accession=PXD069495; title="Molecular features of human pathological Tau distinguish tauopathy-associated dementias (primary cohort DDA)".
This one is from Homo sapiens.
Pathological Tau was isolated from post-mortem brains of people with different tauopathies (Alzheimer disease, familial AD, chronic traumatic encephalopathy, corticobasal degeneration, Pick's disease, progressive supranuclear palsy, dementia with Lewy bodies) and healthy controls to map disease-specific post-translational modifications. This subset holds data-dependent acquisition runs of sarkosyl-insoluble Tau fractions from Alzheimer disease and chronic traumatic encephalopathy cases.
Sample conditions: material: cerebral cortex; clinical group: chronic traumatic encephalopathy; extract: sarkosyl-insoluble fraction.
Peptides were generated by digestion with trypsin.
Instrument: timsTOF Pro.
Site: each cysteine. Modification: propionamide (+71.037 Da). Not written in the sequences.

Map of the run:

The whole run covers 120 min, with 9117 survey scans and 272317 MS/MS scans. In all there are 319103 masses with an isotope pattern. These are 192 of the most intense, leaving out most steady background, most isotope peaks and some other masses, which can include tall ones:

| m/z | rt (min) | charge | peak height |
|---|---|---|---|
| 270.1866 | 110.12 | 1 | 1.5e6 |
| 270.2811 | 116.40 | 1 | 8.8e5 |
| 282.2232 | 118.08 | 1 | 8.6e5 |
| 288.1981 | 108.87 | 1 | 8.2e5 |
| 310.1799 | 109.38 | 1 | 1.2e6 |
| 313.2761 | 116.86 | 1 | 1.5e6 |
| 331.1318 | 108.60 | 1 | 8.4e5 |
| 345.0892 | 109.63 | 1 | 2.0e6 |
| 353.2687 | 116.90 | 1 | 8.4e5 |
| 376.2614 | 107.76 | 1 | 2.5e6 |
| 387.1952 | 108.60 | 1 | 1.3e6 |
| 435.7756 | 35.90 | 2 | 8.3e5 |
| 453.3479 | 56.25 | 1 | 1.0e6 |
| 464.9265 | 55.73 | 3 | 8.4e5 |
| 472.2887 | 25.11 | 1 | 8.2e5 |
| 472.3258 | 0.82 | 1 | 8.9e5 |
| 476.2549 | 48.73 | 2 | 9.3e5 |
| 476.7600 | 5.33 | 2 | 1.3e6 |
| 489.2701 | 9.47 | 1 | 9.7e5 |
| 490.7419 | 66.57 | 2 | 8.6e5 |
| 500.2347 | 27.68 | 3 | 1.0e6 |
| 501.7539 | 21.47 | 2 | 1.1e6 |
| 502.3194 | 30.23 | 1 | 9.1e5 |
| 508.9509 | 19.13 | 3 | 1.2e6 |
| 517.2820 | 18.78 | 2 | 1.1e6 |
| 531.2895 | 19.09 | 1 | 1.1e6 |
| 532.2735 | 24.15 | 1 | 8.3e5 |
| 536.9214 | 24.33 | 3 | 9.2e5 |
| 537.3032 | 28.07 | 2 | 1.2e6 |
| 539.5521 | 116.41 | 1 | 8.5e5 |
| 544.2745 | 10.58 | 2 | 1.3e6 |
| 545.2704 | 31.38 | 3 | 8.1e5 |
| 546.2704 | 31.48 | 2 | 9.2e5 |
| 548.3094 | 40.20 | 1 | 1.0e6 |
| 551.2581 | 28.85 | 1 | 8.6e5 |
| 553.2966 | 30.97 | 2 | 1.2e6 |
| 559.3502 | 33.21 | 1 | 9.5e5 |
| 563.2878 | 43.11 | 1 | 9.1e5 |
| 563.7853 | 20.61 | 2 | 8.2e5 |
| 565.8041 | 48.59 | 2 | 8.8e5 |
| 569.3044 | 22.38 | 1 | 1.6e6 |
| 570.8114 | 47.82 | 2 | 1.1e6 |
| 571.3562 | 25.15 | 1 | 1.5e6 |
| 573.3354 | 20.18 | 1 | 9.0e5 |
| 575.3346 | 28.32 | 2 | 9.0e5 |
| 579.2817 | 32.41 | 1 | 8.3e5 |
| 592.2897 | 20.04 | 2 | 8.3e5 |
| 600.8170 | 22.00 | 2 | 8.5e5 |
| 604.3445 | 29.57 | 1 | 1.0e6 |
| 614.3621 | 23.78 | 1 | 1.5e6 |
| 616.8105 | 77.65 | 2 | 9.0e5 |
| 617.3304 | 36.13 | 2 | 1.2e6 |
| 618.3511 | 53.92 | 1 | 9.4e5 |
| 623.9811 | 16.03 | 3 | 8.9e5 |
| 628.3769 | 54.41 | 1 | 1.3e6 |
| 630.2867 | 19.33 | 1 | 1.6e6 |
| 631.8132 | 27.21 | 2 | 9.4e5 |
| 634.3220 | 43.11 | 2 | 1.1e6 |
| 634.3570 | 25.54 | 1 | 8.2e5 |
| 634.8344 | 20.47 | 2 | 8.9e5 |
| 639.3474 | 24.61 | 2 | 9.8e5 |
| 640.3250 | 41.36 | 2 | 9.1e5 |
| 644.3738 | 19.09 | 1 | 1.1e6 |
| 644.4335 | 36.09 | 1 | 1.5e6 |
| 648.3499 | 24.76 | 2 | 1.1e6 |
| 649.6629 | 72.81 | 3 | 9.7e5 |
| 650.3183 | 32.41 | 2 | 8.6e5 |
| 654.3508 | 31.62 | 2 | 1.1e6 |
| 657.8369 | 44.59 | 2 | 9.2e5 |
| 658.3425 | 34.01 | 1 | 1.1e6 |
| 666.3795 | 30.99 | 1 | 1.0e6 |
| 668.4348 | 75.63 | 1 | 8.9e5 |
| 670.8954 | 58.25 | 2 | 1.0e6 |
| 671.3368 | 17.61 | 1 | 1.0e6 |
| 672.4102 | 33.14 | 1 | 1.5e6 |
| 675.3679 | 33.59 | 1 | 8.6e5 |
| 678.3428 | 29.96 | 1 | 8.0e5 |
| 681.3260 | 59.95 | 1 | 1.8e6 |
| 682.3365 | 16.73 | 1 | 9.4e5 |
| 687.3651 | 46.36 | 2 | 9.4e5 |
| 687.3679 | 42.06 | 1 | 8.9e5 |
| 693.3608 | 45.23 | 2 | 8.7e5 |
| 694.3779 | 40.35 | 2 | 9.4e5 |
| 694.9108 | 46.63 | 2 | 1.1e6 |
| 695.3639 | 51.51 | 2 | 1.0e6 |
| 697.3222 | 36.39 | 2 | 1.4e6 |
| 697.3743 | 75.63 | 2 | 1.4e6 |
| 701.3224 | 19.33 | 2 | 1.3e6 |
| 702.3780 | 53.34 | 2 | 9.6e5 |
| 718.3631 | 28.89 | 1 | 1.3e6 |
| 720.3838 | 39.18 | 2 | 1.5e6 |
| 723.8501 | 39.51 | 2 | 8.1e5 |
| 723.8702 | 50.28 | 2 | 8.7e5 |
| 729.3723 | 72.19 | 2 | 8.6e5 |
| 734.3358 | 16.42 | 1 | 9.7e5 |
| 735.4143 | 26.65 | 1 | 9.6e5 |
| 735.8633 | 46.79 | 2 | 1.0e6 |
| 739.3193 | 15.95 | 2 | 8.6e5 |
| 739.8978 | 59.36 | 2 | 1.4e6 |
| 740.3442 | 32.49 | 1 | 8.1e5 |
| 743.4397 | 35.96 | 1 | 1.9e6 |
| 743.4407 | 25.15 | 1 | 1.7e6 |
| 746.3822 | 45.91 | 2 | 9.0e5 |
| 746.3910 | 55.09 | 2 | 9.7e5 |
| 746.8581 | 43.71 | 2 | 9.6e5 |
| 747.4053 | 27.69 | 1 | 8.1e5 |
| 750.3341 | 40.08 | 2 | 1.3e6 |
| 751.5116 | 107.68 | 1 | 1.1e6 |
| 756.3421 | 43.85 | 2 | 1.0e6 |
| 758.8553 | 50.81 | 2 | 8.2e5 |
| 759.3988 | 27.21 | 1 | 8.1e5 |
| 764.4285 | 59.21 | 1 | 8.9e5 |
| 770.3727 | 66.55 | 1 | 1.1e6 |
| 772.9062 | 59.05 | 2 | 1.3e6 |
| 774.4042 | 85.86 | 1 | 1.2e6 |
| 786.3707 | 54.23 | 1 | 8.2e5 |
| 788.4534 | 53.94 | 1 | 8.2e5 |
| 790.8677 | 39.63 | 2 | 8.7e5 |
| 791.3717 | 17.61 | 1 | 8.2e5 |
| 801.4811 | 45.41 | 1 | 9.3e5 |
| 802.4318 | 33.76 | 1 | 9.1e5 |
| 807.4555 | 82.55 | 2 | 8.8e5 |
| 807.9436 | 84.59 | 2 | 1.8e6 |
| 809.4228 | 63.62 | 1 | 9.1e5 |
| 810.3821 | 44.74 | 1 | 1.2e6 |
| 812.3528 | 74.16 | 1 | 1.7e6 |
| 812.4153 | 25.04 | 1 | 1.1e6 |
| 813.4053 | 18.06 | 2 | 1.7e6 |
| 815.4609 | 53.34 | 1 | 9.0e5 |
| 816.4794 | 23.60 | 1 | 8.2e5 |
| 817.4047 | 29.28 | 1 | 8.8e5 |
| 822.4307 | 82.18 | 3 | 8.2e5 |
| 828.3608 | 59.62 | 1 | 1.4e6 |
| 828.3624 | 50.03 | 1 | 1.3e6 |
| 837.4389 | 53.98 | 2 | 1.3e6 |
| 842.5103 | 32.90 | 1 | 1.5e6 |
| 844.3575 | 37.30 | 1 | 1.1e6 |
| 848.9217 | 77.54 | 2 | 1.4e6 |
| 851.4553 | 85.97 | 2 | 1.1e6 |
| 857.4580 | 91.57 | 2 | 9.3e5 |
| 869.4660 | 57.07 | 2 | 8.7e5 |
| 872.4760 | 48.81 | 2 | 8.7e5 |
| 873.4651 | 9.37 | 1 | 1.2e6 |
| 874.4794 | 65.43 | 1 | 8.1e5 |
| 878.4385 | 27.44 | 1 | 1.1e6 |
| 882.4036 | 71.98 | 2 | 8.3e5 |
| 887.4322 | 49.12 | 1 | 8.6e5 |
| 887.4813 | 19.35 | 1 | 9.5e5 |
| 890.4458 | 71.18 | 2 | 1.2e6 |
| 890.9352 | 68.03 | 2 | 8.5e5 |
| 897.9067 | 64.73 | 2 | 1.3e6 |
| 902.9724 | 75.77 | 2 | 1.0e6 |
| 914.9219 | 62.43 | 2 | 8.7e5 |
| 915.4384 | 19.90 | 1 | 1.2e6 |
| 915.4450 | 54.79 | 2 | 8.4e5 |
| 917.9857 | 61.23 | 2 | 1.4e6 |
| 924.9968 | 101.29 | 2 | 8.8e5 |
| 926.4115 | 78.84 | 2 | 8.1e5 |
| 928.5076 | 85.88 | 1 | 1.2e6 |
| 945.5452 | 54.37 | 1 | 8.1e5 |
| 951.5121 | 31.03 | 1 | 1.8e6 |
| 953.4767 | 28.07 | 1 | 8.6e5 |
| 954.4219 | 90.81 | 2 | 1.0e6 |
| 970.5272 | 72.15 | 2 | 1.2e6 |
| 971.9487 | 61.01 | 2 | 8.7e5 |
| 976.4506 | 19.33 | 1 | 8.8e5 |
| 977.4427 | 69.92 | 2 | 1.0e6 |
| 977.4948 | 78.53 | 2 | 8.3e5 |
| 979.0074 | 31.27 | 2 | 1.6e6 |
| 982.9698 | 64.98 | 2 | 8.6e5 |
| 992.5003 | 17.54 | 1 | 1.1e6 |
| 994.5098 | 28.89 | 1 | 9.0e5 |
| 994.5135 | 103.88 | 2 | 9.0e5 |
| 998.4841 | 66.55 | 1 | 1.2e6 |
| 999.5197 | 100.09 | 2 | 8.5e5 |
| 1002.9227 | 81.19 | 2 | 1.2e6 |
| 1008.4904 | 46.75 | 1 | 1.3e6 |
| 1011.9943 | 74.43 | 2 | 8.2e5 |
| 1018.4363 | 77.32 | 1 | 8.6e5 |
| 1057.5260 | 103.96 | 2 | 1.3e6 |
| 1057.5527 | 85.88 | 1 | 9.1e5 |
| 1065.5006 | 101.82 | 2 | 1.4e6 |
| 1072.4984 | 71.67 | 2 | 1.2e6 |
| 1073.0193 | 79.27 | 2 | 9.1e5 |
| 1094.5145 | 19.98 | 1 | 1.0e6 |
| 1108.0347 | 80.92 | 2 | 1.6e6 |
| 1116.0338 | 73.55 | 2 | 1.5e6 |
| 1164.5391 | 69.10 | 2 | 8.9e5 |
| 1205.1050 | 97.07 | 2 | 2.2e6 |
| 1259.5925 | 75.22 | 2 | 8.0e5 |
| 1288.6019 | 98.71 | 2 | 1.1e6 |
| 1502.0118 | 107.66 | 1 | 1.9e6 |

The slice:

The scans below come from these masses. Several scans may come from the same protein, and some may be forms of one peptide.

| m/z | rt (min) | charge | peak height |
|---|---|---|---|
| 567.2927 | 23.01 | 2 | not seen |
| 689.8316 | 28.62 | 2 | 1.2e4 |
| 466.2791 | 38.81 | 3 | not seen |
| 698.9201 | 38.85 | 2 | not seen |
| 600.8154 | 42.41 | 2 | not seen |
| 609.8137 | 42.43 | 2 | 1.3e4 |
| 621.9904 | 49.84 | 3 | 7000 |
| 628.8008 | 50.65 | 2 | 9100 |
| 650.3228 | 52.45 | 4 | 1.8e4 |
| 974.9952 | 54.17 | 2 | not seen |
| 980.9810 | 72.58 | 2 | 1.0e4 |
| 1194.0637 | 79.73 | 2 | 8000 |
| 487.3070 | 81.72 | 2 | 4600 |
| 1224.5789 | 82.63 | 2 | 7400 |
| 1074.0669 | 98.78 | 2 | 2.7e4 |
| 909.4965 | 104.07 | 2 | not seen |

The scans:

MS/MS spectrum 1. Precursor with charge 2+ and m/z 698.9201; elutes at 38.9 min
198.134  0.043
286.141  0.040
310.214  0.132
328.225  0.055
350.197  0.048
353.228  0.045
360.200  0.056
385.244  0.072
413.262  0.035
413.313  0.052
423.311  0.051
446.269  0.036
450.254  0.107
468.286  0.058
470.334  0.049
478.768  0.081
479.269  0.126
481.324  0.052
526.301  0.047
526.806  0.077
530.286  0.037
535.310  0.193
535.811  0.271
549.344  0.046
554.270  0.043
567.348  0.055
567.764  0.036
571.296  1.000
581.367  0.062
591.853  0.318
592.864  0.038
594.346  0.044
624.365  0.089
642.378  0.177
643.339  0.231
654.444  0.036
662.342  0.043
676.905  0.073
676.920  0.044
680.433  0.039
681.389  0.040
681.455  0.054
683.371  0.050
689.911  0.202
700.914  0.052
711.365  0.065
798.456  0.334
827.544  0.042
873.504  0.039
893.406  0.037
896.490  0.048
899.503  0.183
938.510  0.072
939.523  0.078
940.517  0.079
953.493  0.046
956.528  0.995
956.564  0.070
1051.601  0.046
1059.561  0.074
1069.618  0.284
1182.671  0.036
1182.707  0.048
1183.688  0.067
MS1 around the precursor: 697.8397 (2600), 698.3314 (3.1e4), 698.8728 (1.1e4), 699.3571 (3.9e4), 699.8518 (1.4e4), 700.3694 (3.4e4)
Ions assigned: y3 = 360.200 | y5 = 571.296 | y6^2 = 350.197 | y7 = 798.456 | y8 = 899.503 | y8^2 = 450.254 | y9 = 956.528 | y9^2 = 478.768 | y10 = 1069.618 | y10^2 = 535.310 | y11 = 1182.707 | y11^2 = 591.853 | y12^2 = 642.378 | b3 = 328.225 | y5-NH3 = 554.270 | y9-H2O = 938.510 | y10-H2O = 1051.601 | y10-H2O^2 = 526.301 | y10-NH3^2 = 526.806 | b3-H2O = 310.214 | b6-H2O = 581.367 | b7-H2O = 680.433 | precursor-H2O^2 = 689.911 | int TILG = 385.244
Candidate sequences: {"ITILGTVKPNANR": "99%"}
Source protein: Galectin-3 (LGALS3, P17931)

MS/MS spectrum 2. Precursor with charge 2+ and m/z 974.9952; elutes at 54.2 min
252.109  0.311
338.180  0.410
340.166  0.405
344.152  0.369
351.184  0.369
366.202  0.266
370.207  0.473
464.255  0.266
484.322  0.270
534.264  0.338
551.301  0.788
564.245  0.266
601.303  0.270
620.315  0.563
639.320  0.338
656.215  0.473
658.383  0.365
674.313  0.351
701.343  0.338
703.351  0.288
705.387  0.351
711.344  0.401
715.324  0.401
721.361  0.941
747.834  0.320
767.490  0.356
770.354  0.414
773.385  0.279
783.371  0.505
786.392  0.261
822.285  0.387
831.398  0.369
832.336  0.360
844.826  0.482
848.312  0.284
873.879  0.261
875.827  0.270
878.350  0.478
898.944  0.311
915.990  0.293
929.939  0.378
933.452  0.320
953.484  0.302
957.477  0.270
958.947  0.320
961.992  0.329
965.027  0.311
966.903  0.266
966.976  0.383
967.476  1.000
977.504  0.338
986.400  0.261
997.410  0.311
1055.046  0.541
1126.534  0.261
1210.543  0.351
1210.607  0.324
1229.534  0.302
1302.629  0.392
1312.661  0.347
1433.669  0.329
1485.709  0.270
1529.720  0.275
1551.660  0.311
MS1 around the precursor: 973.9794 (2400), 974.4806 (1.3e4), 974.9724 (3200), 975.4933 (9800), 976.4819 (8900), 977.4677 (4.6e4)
Ions assigned: y10 = 1210.607 | y13 = 1485.709 | b2 = 252.109 | b4 = 464.255 | b5 = 551.301 | b13 = 1433.669 | b5-NH3 = 534.264 | b6-H2O = 620.315 | b7-H2O = 721.361 | b14-NH3 = 1529.720
Candidate sequences: {"NHLVSSTPATDYFLQQK": "90%"}
Source protein: Oxysterol-binding protein-related protein 8 (OSBPL8, Q9BZF1)

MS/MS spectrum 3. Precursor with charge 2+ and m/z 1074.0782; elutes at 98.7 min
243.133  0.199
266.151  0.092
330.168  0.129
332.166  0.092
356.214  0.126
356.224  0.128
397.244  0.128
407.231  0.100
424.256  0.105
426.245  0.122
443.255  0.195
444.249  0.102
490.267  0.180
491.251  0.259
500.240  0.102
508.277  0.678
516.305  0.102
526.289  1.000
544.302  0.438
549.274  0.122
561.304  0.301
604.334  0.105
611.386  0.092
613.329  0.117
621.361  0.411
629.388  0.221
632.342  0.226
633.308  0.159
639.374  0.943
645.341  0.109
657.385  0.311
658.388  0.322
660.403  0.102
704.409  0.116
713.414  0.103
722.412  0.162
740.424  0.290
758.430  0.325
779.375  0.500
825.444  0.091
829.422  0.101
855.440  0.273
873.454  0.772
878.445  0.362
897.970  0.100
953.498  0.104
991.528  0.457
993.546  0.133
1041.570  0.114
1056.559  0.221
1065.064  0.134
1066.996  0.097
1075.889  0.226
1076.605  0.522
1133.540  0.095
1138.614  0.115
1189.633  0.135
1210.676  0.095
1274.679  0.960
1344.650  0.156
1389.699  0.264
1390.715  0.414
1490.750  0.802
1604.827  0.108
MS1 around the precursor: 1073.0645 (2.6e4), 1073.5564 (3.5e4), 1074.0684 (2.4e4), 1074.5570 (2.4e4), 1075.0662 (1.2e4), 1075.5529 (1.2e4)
Ions assigned: y4 = 561.304 | y5 = 632.342 | y6 = 779.375 | y7 = 878.445 | y8 = 991.528 | y11 = 1274.679 | y12 = 1389.699 | y13 = 1490.750 | b2 = 243.133 | b3 = 356.214 | b4 = 443.255 | b5 = 544.302 | b6 = 657.385 | b7 = 758.430 | b8 = 873.454 | y11-CH4SO = 1210.676 | b5-H2O = 526.289 | b6-H2O = 639.374 | b7-H2O = 740.424 | b8-H2O = 855.440 | b11-H2O = 1138.614 | a5 = 516.305 | a6 = 629.388 | precursor-H2O^2 = 1065.064 | int ITD = 330.168 | int PSVI = 397.244
Candidate sequences: {"ELLSTITDPSVIVM[Oxidation]ADWLK": "99%"}
Source protein: Oxysterol-binding protein-related protein 8 (OSBPL8, Q9BZF1)

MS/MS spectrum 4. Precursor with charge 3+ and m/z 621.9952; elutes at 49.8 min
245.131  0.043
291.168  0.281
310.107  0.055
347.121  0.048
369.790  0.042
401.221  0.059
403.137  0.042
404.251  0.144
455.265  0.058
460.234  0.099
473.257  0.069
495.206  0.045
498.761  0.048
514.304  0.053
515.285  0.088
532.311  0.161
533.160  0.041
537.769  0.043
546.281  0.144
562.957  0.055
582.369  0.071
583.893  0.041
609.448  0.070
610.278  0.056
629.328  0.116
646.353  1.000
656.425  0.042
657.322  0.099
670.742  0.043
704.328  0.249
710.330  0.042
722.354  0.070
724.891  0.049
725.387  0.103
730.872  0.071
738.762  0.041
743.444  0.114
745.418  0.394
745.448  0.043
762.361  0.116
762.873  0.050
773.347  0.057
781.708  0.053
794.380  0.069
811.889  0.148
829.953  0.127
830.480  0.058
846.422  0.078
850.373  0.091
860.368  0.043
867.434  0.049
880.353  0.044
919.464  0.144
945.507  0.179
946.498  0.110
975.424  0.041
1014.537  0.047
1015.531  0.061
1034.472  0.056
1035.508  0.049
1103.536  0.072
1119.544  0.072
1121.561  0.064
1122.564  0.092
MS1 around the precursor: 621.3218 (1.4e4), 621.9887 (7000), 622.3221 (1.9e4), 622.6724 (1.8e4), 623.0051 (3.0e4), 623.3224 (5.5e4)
Ions assigned: y3 = 291.168 | y4 = 404.251 | y5 = 532.311 | y6 = 646.353 | y7 = 745.418 | y8 = 919.464 | y8^2 = 460.234 | y15^2 = 811.889 | b6 = 656.425 | b7 = 743.444 | b8 = 830.480 | b9 = 945.507 | b9^2 = 473.257 | b10 = 1119.544 | b13^2 = 730.872 | y5-H2O = 514.304 | y5-NH3 = 515.285 | y6-NH3 = 629.328 | y10-H2O = 1103.536 | y16-NH3^2 = 867.434 | b5-NH3 = 582.369 | b13-NH3^2 = 722.354 | int PF = 245.131 | int GSSD = 347.121 | int VNQI = 455.265
Candidate sequences: {"LKPFLGSSDCVNQISGK": "99%"}
Source protein: Oxysterol-binding protein-related protein 8 (OSBPL8, Q9BZF1)

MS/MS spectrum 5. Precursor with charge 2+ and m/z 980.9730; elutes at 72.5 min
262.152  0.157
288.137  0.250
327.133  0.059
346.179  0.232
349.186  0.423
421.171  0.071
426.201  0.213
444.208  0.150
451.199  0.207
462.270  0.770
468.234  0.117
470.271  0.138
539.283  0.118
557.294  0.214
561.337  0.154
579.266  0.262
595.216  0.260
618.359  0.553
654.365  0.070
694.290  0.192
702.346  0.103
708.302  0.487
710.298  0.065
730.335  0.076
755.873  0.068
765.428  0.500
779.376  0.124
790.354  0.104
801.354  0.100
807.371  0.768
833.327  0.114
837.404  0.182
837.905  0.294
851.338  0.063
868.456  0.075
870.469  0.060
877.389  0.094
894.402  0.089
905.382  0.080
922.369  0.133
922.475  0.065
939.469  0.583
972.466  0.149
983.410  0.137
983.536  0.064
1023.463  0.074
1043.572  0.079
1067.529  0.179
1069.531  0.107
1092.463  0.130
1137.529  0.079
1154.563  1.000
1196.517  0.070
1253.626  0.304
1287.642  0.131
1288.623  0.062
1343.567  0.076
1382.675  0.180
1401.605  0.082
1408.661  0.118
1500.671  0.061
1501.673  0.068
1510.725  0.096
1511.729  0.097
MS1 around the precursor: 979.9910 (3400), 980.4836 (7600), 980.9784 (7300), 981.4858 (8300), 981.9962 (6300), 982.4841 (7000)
Ions assigned: y2 = 262.152 | y3 = 349.186 | y4 = 462.270 | y5 = 561.337 | y6 = 618.359 | y7 = 765.428 | y8 = 939.469 | y9 = 1067.529 | y10 = 1154.563 | y11 = 1253.626 | y12 = 1382.675 | y13 = 1510.725 | y13^2 = 755.873 | y14^2 = 837.404 | b2 = 288.137 | b3 = 451.199 | b4 = 579.266 | b5 = 708.302 | b6 = 807.371 | b7 = 894.402 | b9 = 1196.517 | b10 = 1343.567 | y10-NH3 = 1137.529 | b6-NH3 = 790.354 | b7-NH3 = 877.389 | a6 = 779.376 | precursor-NH3^2 = 972.466 | int YQE = 421.171 | int QEVS = 444.208 | int CYQE = 595.216 | y14^2 isotope = 837.905 | y13 isotope = 1511.729
Candidate sequences: {"ICYQEVSQCFGVLSSR": "99%"}
Source protein: DNA damage-binding protein 1 (DDB1, Q16531)

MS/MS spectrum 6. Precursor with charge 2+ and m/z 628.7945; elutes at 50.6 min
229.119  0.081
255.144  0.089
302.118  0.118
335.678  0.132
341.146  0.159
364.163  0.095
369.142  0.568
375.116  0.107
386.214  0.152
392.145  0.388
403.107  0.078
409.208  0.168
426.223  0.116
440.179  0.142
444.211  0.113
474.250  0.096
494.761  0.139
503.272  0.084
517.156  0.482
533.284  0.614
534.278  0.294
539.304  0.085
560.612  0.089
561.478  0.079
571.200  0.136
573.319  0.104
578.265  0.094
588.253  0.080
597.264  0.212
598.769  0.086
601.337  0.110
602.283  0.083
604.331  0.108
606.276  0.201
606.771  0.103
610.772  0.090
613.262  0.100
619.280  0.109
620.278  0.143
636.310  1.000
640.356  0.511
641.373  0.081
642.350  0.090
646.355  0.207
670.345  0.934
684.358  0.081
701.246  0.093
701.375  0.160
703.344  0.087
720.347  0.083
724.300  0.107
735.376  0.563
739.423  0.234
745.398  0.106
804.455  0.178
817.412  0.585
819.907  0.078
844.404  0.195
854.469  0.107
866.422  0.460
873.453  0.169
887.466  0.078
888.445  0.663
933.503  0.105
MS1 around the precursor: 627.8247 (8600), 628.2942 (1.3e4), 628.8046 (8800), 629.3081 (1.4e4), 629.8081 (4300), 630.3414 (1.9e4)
Ions assigned: y3 = 386.214 | y4 = 533.284 | y5 = 670.345 | y5^2 = 335.678 | y6 = 817.412 | y6^2 = 409.208 | y7 = 888.445 | b4 = 369.142 | b5 = 440.179 | b7 = 724.300 | y2-NH3 = 255.144 | a4 = 341.146 | precursor-NH3^2 = 620.278
Candidate sequences: {"GN[Ammonia-loss]DVAFHFNPR": "65%"}
Source protein: Galectin-3 (LGALS3, P17931), if the peptide is right

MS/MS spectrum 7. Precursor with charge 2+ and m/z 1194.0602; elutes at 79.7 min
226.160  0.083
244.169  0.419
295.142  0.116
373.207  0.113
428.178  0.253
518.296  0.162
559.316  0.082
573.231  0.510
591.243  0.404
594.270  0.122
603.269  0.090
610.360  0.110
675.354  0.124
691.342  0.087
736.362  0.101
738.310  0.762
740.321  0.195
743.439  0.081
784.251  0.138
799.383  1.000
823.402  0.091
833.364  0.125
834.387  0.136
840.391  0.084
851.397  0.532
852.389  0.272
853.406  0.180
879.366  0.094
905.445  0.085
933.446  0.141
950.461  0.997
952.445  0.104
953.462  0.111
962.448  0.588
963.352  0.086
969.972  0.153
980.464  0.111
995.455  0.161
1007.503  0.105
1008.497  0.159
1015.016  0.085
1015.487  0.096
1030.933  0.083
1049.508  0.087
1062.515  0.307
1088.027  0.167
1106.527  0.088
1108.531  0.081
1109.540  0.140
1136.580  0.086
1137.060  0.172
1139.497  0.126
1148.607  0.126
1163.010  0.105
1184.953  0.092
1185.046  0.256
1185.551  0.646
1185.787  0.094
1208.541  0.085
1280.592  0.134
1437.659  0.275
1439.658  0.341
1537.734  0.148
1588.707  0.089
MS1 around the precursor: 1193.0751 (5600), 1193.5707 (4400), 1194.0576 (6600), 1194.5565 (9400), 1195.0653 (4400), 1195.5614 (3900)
Ions assigned: y2 = 244.169 | y3 = 373.207 | y7 = 799.383 | y8 = 962.448 | y10 = 1208.541 | y13 = 1437.659 | y17^2 = 980.464 | y19^2 = 1088.027 | b4 = 428.178 | b5 = 591.243 | b6 = 738.310 | b7 = 851.397 | b8 = 950.461 | b9 = 1007.503 | b10 = 1108.531 | b5-H2O = 573.231 | b8-NH3 = 933.446 | a7 = 823.402 | precursor-H2O^2 = 1185.046 | precursor-NH3^2 = 1185.551 | int PNTYFI = 736.362
Candidate sequences: {"DPNTYFIVGTAM[Oxidation]VYPEEAEPK": "99%"}
Source protein: DNA damage-binding protein 1 (DDB1, Q16531)

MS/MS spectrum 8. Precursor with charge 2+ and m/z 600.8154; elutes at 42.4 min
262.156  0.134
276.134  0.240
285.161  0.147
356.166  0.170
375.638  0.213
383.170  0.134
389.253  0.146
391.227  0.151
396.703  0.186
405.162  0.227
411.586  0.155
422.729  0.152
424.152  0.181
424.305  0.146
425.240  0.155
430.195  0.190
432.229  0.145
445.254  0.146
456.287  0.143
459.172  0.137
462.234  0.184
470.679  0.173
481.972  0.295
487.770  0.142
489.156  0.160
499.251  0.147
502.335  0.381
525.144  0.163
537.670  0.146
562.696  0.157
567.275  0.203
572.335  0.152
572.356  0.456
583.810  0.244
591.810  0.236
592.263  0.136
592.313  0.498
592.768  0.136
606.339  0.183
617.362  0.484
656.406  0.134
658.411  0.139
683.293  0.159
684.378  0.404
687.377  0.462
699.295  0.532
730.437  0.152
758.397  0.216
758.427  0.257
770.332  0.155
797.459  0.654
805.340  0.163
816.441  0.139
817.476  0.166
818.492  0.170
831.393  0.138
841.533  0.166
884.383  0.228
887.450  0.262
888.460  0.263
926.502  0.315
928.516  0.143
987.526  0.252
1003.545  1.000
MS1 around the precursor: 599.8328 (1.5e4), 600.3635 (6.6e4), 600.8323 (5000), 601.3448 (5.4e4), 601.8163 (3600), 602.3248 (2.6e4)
Ions assigned: y3 = 389.253 | y4 = 502.335 | y5 = 617.362 | y6 = 730.437 | y7 = 817.476 | y9 = 1003.545 | b7 = 699.295 | y8-H2O = 928.516 | precursor-H2O^2 = 591.810
Candidate sequences: {"QS[Dehydrated]GESIDIITR": "85%"}
Source protein: DNA damage-binding protein 1 (DDB1, Q16531)

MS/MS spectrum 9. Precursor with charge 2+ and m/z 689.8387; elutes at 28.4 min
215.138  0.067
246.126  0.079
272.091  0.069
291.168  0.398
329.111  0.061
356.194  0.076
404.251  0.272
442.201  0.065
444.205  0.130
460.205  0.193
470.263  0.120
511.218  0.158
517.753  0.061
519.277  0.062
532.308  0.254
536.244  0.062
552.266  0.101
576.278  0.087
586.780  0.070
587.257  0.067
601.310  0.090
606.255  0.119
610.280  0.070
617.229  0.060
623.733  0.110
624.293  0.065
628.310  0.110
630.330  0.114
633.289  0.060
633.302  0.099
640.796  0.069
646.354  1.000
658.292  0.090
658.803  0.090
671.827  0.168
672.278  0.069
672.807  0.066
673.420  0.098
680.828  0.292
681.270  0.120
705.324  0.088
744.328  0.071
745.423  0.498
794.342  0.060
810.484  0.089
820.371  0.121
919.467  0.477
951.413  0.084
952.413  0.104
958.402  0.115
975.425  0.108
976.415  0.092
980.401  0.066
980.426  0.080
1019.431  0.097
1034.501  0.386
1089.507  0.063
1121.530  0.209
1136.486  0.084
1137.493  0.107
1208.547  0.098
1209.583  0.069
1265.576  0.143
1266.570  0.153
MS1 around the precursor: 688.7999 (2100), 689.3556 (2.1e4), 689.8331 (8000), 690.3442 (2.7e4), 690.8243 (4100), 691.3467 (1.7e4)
Relative to scan 4, this peptide measures about 485.30 Da lighter. Shared peaks include that scan's y3, y4, y5, y6, y7 and y8. Shifted by that mass: scan 4's b9 to 460.205 (b5 here).
Ions assigned: y3 = 291.168 | y4 = 404.251 | y5 = 532.308 | y6 = 646.354 | y7 = 745.423 | y8 = 919.467 | y9 = 1034.501 | y9^2 = 517.753 | y10 = 1121.530 | y11 = 1208.547 | y12 = 1265.576 | y12^2 = 633.289 | b5 = 460.205 | b9 = 975.425 | y10-H2O^2 = 552.266 | y12-H2O^2 = 624.293 | b5-H2O = 442.201 | b9-NH3 = 958.402 | precursor-H2O^2 = 680.828 | int NQI = 356.194 | y12 isotope = 1266.570
Candidate sequences: {"LGSSDCVNQISGK": "99%"}
Source protein: Oxysterol-binding protein-related protein 8 (OSBPL8, Q9BZF1)

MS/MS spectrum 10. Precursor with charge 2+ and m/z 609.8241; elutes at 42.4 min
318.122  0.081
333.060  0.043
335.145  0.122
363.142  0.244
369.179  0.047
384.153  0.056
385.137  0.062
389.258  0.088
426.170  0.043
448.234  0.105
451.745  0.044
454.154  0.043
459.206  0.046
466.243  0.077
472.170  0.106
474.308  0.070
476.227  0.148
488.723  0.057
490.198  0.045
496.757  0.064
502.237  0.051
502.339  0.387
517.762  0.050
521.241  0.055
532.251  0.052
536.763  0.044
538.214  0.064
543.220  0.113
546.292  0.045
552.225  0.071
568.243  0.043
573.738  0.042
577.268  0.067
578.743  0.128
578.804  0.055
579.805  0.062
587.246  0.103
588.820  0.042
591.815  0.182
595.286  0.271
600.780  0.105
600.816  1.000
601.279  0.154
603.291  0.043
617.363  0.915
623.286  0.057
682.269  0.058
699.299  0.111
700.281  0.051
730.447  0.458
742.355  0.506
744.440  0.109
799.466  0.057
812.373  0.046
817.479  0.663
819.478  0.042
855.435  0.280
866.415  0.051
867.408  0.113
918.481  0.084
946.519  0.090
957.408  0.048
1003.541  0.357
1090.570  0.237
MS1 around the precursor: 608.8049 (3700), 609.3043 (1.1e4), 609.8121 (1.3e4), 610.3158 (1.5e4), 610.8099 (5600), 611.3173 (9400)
Relative to scan 8, this peptide measures about 18.02 Da heavier. Shared peaks include scan 8's y3, y4, y5, y6, y7 and y9.
Ions assigned: y3 = 389.258 | y4 = 502.339 | y5 = 617.363 | y6 = 730.447 | y7 = 817.479 | y8 = 946.519 | y9 = 1003.541 | y10 = 1090.570 | y7-H2O = 799.466 | b4-H2O = 384.153 | b4-NH3 = 385.137 | b5-NH3 = 472.170 | b7-H2O = 699.299 | b7-NH3 = 700.281 | b8-H2O = 812.373 | precursor-H2O^2 = 600.816
Candidate sequences: {"QSGESIDIITR": "99%"}
Source protein: DNA damage-binding protein 1 (DDB1, Q16531)

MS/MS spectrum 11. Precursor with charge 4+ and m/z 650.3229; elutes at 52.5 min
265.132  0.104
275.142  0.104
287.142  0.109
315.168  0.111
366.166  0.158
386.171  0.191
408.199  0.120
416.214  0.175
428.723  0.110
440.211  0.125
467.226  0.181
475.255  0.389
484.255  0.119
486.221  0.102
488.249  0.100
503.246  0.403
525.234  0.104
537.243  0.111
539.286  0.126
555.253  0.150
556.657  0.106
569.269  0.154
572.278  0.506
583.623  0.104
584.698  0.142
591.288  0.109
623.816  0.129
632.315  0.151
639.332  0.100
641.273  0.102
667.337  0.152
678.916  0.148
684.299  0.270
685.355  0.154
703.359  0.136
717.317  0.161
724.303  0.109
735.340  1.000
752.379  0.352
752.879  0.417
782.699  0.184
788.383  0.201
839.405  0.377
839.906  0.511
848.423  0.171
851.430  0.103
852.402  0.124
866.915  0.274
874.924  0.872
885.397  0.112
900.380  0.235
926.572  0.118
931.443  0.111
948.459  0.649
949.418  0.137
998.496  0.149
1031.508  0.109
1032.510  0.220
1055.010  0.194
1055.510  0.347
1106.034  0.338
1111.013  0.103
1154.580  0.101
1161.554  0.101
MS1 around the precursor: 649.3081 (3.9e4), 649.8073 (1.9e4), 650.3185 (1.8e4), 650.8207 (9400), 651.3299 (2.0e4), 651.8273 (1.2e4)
Ions assigned: y5 = 572.278 | y6 = 735.340 | y7 = 848.423 | y13^2 = 752.379 | y14^2 = 839.405 | y15^2 = 874.924 | y15^3 = 583.623 | y16^2 = 948.459 | y18^2 = 1055.010 | b7 = 703.359 | y5-NH3 = 555.253 | y9-NH3 = 1031.508 | b7-H2O = 685.355 | b16-H2O^2 = 866.915 | int TNV = 315.168 | int TTNV = 416.214 | y13^2 isotope = 752.879 | y14^2 isotope = 839.906 | y18^2 isotope = 1055.510
Candidate sequences: {"SLSTTNVFACSDRPTVIYSSNHK": "90%"}
Source protein: DNA damage-binding protein 1 (DDB1, Q16531)

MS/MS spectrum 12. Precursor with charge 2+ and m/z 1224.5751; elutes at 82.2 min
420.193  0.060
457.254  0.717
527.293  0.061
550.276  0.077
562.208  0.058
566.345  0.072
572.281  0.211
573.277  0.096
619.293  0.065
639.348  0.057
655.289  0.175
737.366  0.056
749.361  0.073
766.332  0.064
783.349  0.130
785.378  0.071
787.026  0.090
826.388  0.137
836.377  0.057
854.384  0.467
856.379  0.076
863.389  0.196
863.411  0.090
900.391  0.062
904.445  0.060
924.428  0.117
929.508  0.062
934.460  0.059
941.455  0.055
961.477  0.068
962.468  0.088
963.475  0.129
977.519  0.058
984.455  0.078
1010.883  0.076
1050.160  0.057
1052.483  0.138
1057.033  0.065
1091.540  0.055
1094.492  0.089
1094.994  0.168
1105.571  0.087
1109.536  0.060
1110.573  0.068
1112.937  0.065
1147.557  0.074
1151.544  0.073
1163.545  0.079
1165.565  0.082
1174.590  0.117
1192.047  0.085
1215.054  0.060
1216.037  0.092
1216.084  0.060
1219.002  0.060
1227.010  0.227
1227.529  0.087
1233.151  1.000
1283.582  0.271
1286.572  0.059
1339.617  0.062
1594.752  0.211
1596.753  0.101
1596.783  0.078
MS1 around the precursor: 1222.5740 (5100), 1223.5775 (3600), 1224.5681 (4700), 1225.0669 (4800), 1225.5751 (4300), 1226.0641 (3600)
Ions assigned: y4 = 457.254 | y5 = 572.281 | y7 = 863.411 | y8 = 962.468 | y9 = 1109.536 | y10 = 1283.582 | y12^2 = 749.361 | y13 = 1594.752 | y16^2 = 984.455 | y18^2 = 1094.492 | b5 = 655.289 | b6 = 783.349 | b7 = 854.384 | b9 = 1052.483 | b10 = 1165.565 | b11 = 1339.617 | y9-H2O = 1091.540 | b6-NH3 = 766.332 | b7-H2O = 836.377 | b10-H2O = 1147.557 | a7 = 826.388 | y18^2 isotope = 1094.994
Candidate sequences: {"FLYGCQAPTICFVYQDPQGR": "99%"}
Source protein: DNA damage-binding protein 1 (DDB1, Q16531)

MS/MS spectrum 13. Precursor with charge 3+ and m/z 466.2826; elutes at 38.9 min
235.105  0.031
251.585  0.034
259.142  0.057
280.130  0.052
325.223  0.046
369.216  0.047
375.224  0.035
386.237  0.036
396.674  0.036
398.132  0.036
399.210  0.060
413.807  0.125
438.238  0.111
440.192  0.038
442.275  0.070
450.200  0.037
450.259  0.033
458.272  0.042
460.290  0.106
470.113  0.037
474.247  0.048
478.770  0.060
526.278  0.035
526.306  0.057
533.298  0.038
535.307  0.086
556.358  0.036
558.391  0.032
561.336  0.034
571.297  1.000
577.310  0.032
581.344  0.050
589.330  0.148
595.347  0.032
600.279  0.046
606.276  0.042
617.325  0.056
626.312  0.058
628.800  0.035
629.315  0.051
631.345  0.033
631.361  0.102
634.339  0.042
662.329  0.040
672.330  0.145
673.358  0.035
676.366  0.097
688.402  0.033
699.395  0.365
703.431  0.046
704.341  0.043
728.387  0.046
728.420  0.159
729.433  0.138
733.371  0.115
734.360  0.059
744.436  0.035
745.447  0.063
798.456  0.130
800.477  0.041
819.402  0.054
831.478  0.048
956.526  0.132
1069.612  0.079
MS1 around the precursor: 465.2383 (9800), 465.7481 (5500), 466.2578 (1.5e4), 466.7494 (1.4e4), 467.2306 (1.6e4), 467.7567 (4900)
The same neutral mass as scan 1, in a different charge state and at about the same time. Recurring here: scan 1's y5, y7, y8^2, y9, y9^2, y10 and y10^2.
Ions assigned: y4 = 474.247 | y5 = 571.297 | y6 = 699.395 | y7 = 798.456 | y8^2 = 450.259 | y9 = 956.526 | y9^2 = 478.770 | y10 = 1069.612 | y10^2 = 535.307 | y10-H2O^2 = 526.306 | int VKP = 325.223
Candidate sequences: {"ITILGTVKPNANR": "99%"}
Source protein: Galectin-3 (LGALS3, P17931)

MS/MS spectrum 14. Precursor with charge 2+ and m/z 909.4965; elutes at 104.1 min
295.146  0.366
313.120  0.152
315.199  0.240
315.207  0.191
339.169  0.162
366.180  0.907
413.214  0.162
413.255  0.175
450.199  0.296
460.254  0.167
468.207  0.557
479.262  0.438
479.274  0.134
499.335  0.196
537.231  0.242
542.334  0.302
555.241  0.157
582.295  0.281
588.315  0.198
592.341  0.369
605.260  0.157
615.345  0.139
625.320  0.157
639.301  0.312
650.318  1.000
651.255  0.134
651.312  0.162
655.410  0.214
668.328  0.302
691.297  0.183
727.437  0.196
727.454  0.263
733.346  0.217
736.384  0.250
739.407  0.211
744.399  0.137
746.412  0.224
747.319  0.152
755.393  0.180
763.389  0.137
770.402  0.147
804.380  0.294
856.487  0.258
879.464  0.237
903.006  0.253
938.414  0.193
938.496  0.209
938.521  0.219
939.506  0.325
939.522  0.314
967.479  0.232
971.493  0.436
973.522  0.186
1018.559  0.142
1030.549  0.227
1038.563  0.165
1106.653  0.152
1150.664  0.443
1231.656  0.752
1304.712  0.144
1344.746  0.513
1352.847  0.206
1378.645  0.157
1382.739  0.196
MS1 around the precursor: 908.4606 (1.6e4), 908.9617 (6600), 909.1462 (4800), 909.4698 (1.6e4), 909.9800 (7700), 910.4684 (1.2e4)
Ions assigned: y4 = 479.262 | y8 = 938.521 | y10 = 1150.664 | b3 = 339.169 | b4 = 468.207 | b5 = 555.241 | b6 = 668.328 | b4-H2O = 450.199 | b5-H2O = 537.231 | b6-H2O = 650.318 | b7-H2O = 763.389 | int ALFQ = 460.254
Candidate sequences: {"[Gln->pyro-Glu]-QLNESIIVALFQGQFK": "90%"}
Source protein: Ubiquitin carboxyl-terminal hydrolase 8 (USP8, P40818)

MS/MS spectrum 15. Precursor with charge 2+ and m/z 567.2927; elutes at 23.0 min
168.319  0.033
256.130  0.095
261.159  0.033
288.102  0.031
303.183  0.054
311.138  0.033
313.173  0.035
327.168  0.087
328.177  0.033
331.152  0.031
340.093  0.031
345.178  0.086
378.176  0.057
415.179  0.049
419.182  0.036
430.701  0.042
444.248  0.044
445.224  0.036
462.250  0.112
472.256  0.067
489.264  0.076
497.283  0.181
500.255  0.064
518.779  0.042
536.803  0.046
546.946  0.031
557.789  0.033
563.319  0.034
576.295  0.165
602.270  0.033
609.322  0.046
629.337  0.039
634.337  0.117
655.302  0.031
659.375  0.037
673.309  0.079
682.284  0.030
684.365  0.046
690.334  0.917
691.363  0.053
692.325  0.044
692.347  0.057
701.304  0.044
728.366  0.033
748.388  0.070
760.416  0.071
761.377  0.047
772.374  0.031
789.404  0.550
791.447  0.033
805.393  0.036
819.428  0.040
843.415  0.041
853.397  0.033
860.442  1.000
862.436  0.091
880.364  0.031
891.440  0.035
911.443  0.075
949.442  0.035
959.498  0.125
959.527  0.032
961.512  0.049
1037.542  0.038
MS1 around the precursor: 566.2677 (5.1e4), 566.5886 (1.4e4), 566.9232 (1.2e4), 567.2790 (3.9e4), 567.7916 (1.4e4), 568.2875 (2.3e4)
Ions assigned: y3 = 462.250 | y4 = 576.295 | y5 = 690.334 | y6 = 789.404 | y7 = 860.442 | y8 = 959.498 | b4 = 345.178 | b5 = 444.248 | y3-NH3 = 445.224 | y5-NH3 = 673.309 | y6-NH3 = 772.374 | y7-NH3 = 843.415 | b3-H2O = 256.130 | b4-H2O = 327.168 | b7-NH3 = 655.302
Candidate sequences: {"SSVAVNNCIR": "99%"}
Source protein: Amyloid beta precursor protein binding family B member 1 (APBB1, O00213) (or a close relative)

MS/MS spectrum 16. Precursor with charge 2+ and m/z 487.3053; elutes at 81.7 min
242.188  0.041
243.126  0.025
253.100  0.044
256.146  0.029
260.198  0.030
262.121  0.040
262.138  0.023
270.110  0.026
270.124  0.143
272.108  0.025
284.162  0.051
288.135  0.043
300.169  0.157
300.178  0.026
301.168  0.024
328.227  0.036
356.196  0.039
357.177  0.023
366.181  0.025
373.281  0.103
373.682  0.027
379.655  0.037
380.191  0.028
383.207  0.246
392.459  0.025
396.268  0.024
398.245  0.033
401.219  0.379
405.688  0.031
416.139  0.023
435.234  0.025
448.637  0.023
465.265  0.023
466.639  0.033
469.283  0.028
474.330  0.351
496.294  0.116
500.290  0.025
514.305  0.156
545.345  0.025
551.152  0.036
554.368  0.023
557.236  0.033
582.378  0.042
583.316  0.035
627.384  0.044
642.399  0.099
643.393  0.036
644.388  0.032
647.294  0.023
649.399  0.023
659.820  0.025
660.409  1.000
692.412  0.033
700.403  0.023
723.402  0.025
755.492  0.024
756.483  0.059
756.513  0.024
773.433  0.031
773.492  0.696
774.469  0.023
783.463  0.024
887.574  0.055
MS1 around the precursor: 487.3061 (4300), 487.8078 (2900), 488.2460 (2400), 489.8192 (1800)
Ions assigned: y2 = 260.198 | y3 = 373.281 | y4 = 474.330 | y5 = 660.409 | y6 = 773.492 | b4 = 500.290 | y2-H2O = 242.188 | y5-H2O = 642.399 | y6-H2O = 755.492 | int WT-H2O = 270.124 | int WT = 288.135 | int IW = 300.169 | int TLL = 328.227 | int IWT-H2O = 383.207 | int IWT = 401.219 | int LIWT = 514.305
Candidate sequences: {"SLIWTLLK": "85%"}
Source protein: Oxysterol-binding protein-related protein 8 (OSBPL8, Q9BZF1)

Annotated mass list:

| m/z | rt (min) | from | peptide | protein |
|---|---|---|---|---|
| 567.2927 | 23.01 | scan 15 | SSVAVNNCIR | APBB1 (or a close relative) |
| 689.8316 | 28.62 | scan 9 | LGSSDCVNQISGK | OSBPL8 |
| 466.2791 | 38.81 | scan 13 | ITILGTVKPNANR | LGALS3 |
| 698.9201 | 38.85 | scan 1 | ITILGTVKPNANR | LGALS3 |
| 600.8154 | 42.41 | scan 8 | QS[Dehydrated]GESIDIITR | DDB1 |
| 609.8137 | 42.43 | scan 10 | QSGESIDIITR | DDB1 |
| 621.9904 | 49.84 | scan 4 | LKPFLGSSDCVNQISGK | OSBPL8 |
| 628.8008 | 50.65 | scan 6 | GN[Ammonia-loss]DVAFHFNPR (uncertain) | LGALS3, if the peptide is right |
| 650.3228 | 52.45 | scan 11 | SLSTTNVFACSDRPTVIYSSNHK | DDB1 |
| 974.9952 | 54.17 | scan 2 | NHLVSSTPATDYFLQQK | OSBPL8 |
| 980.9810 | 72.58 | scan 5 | ICYQEVSQCFGVLSSR | DDB1 |
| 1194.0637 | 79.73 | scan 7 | DPNTYFIVGTAM[Oxidation]VYPEEAEPK | DDB1 |
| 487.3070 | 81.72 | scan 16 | SLIWTLLK | OSBPL8 |
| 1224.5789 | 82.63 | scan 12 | FLYGCQAPTICFVYQDPQGR | DDB1 |
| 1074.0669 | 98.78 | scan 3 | ELLSTITDPSVIVM[Oxidation]ADWLK | OSBPL8 |
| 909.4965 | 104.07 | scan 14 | [Gln->pyro-Glu]-QLNESIIVALFQGQFK | USP8 |

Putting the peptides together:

- Scans 2, 3, 4, 9 and 16: 5 peptides of Oxysterol-binding protein-related protein 8 (OSBPL8, Q9BZF1). These scans cover residues 138-156, 405-412, 608-624 and 853-869 of its 889 residues.
- Scans 5, 7, 8, 10, 11 and 12: 5 peptides of DNA damage-binding protein 1 (DDB1, Q16531). These scans cover residues 93-103, 169-188, 643-665, 724-739 and 824-844 of its 1140 residues.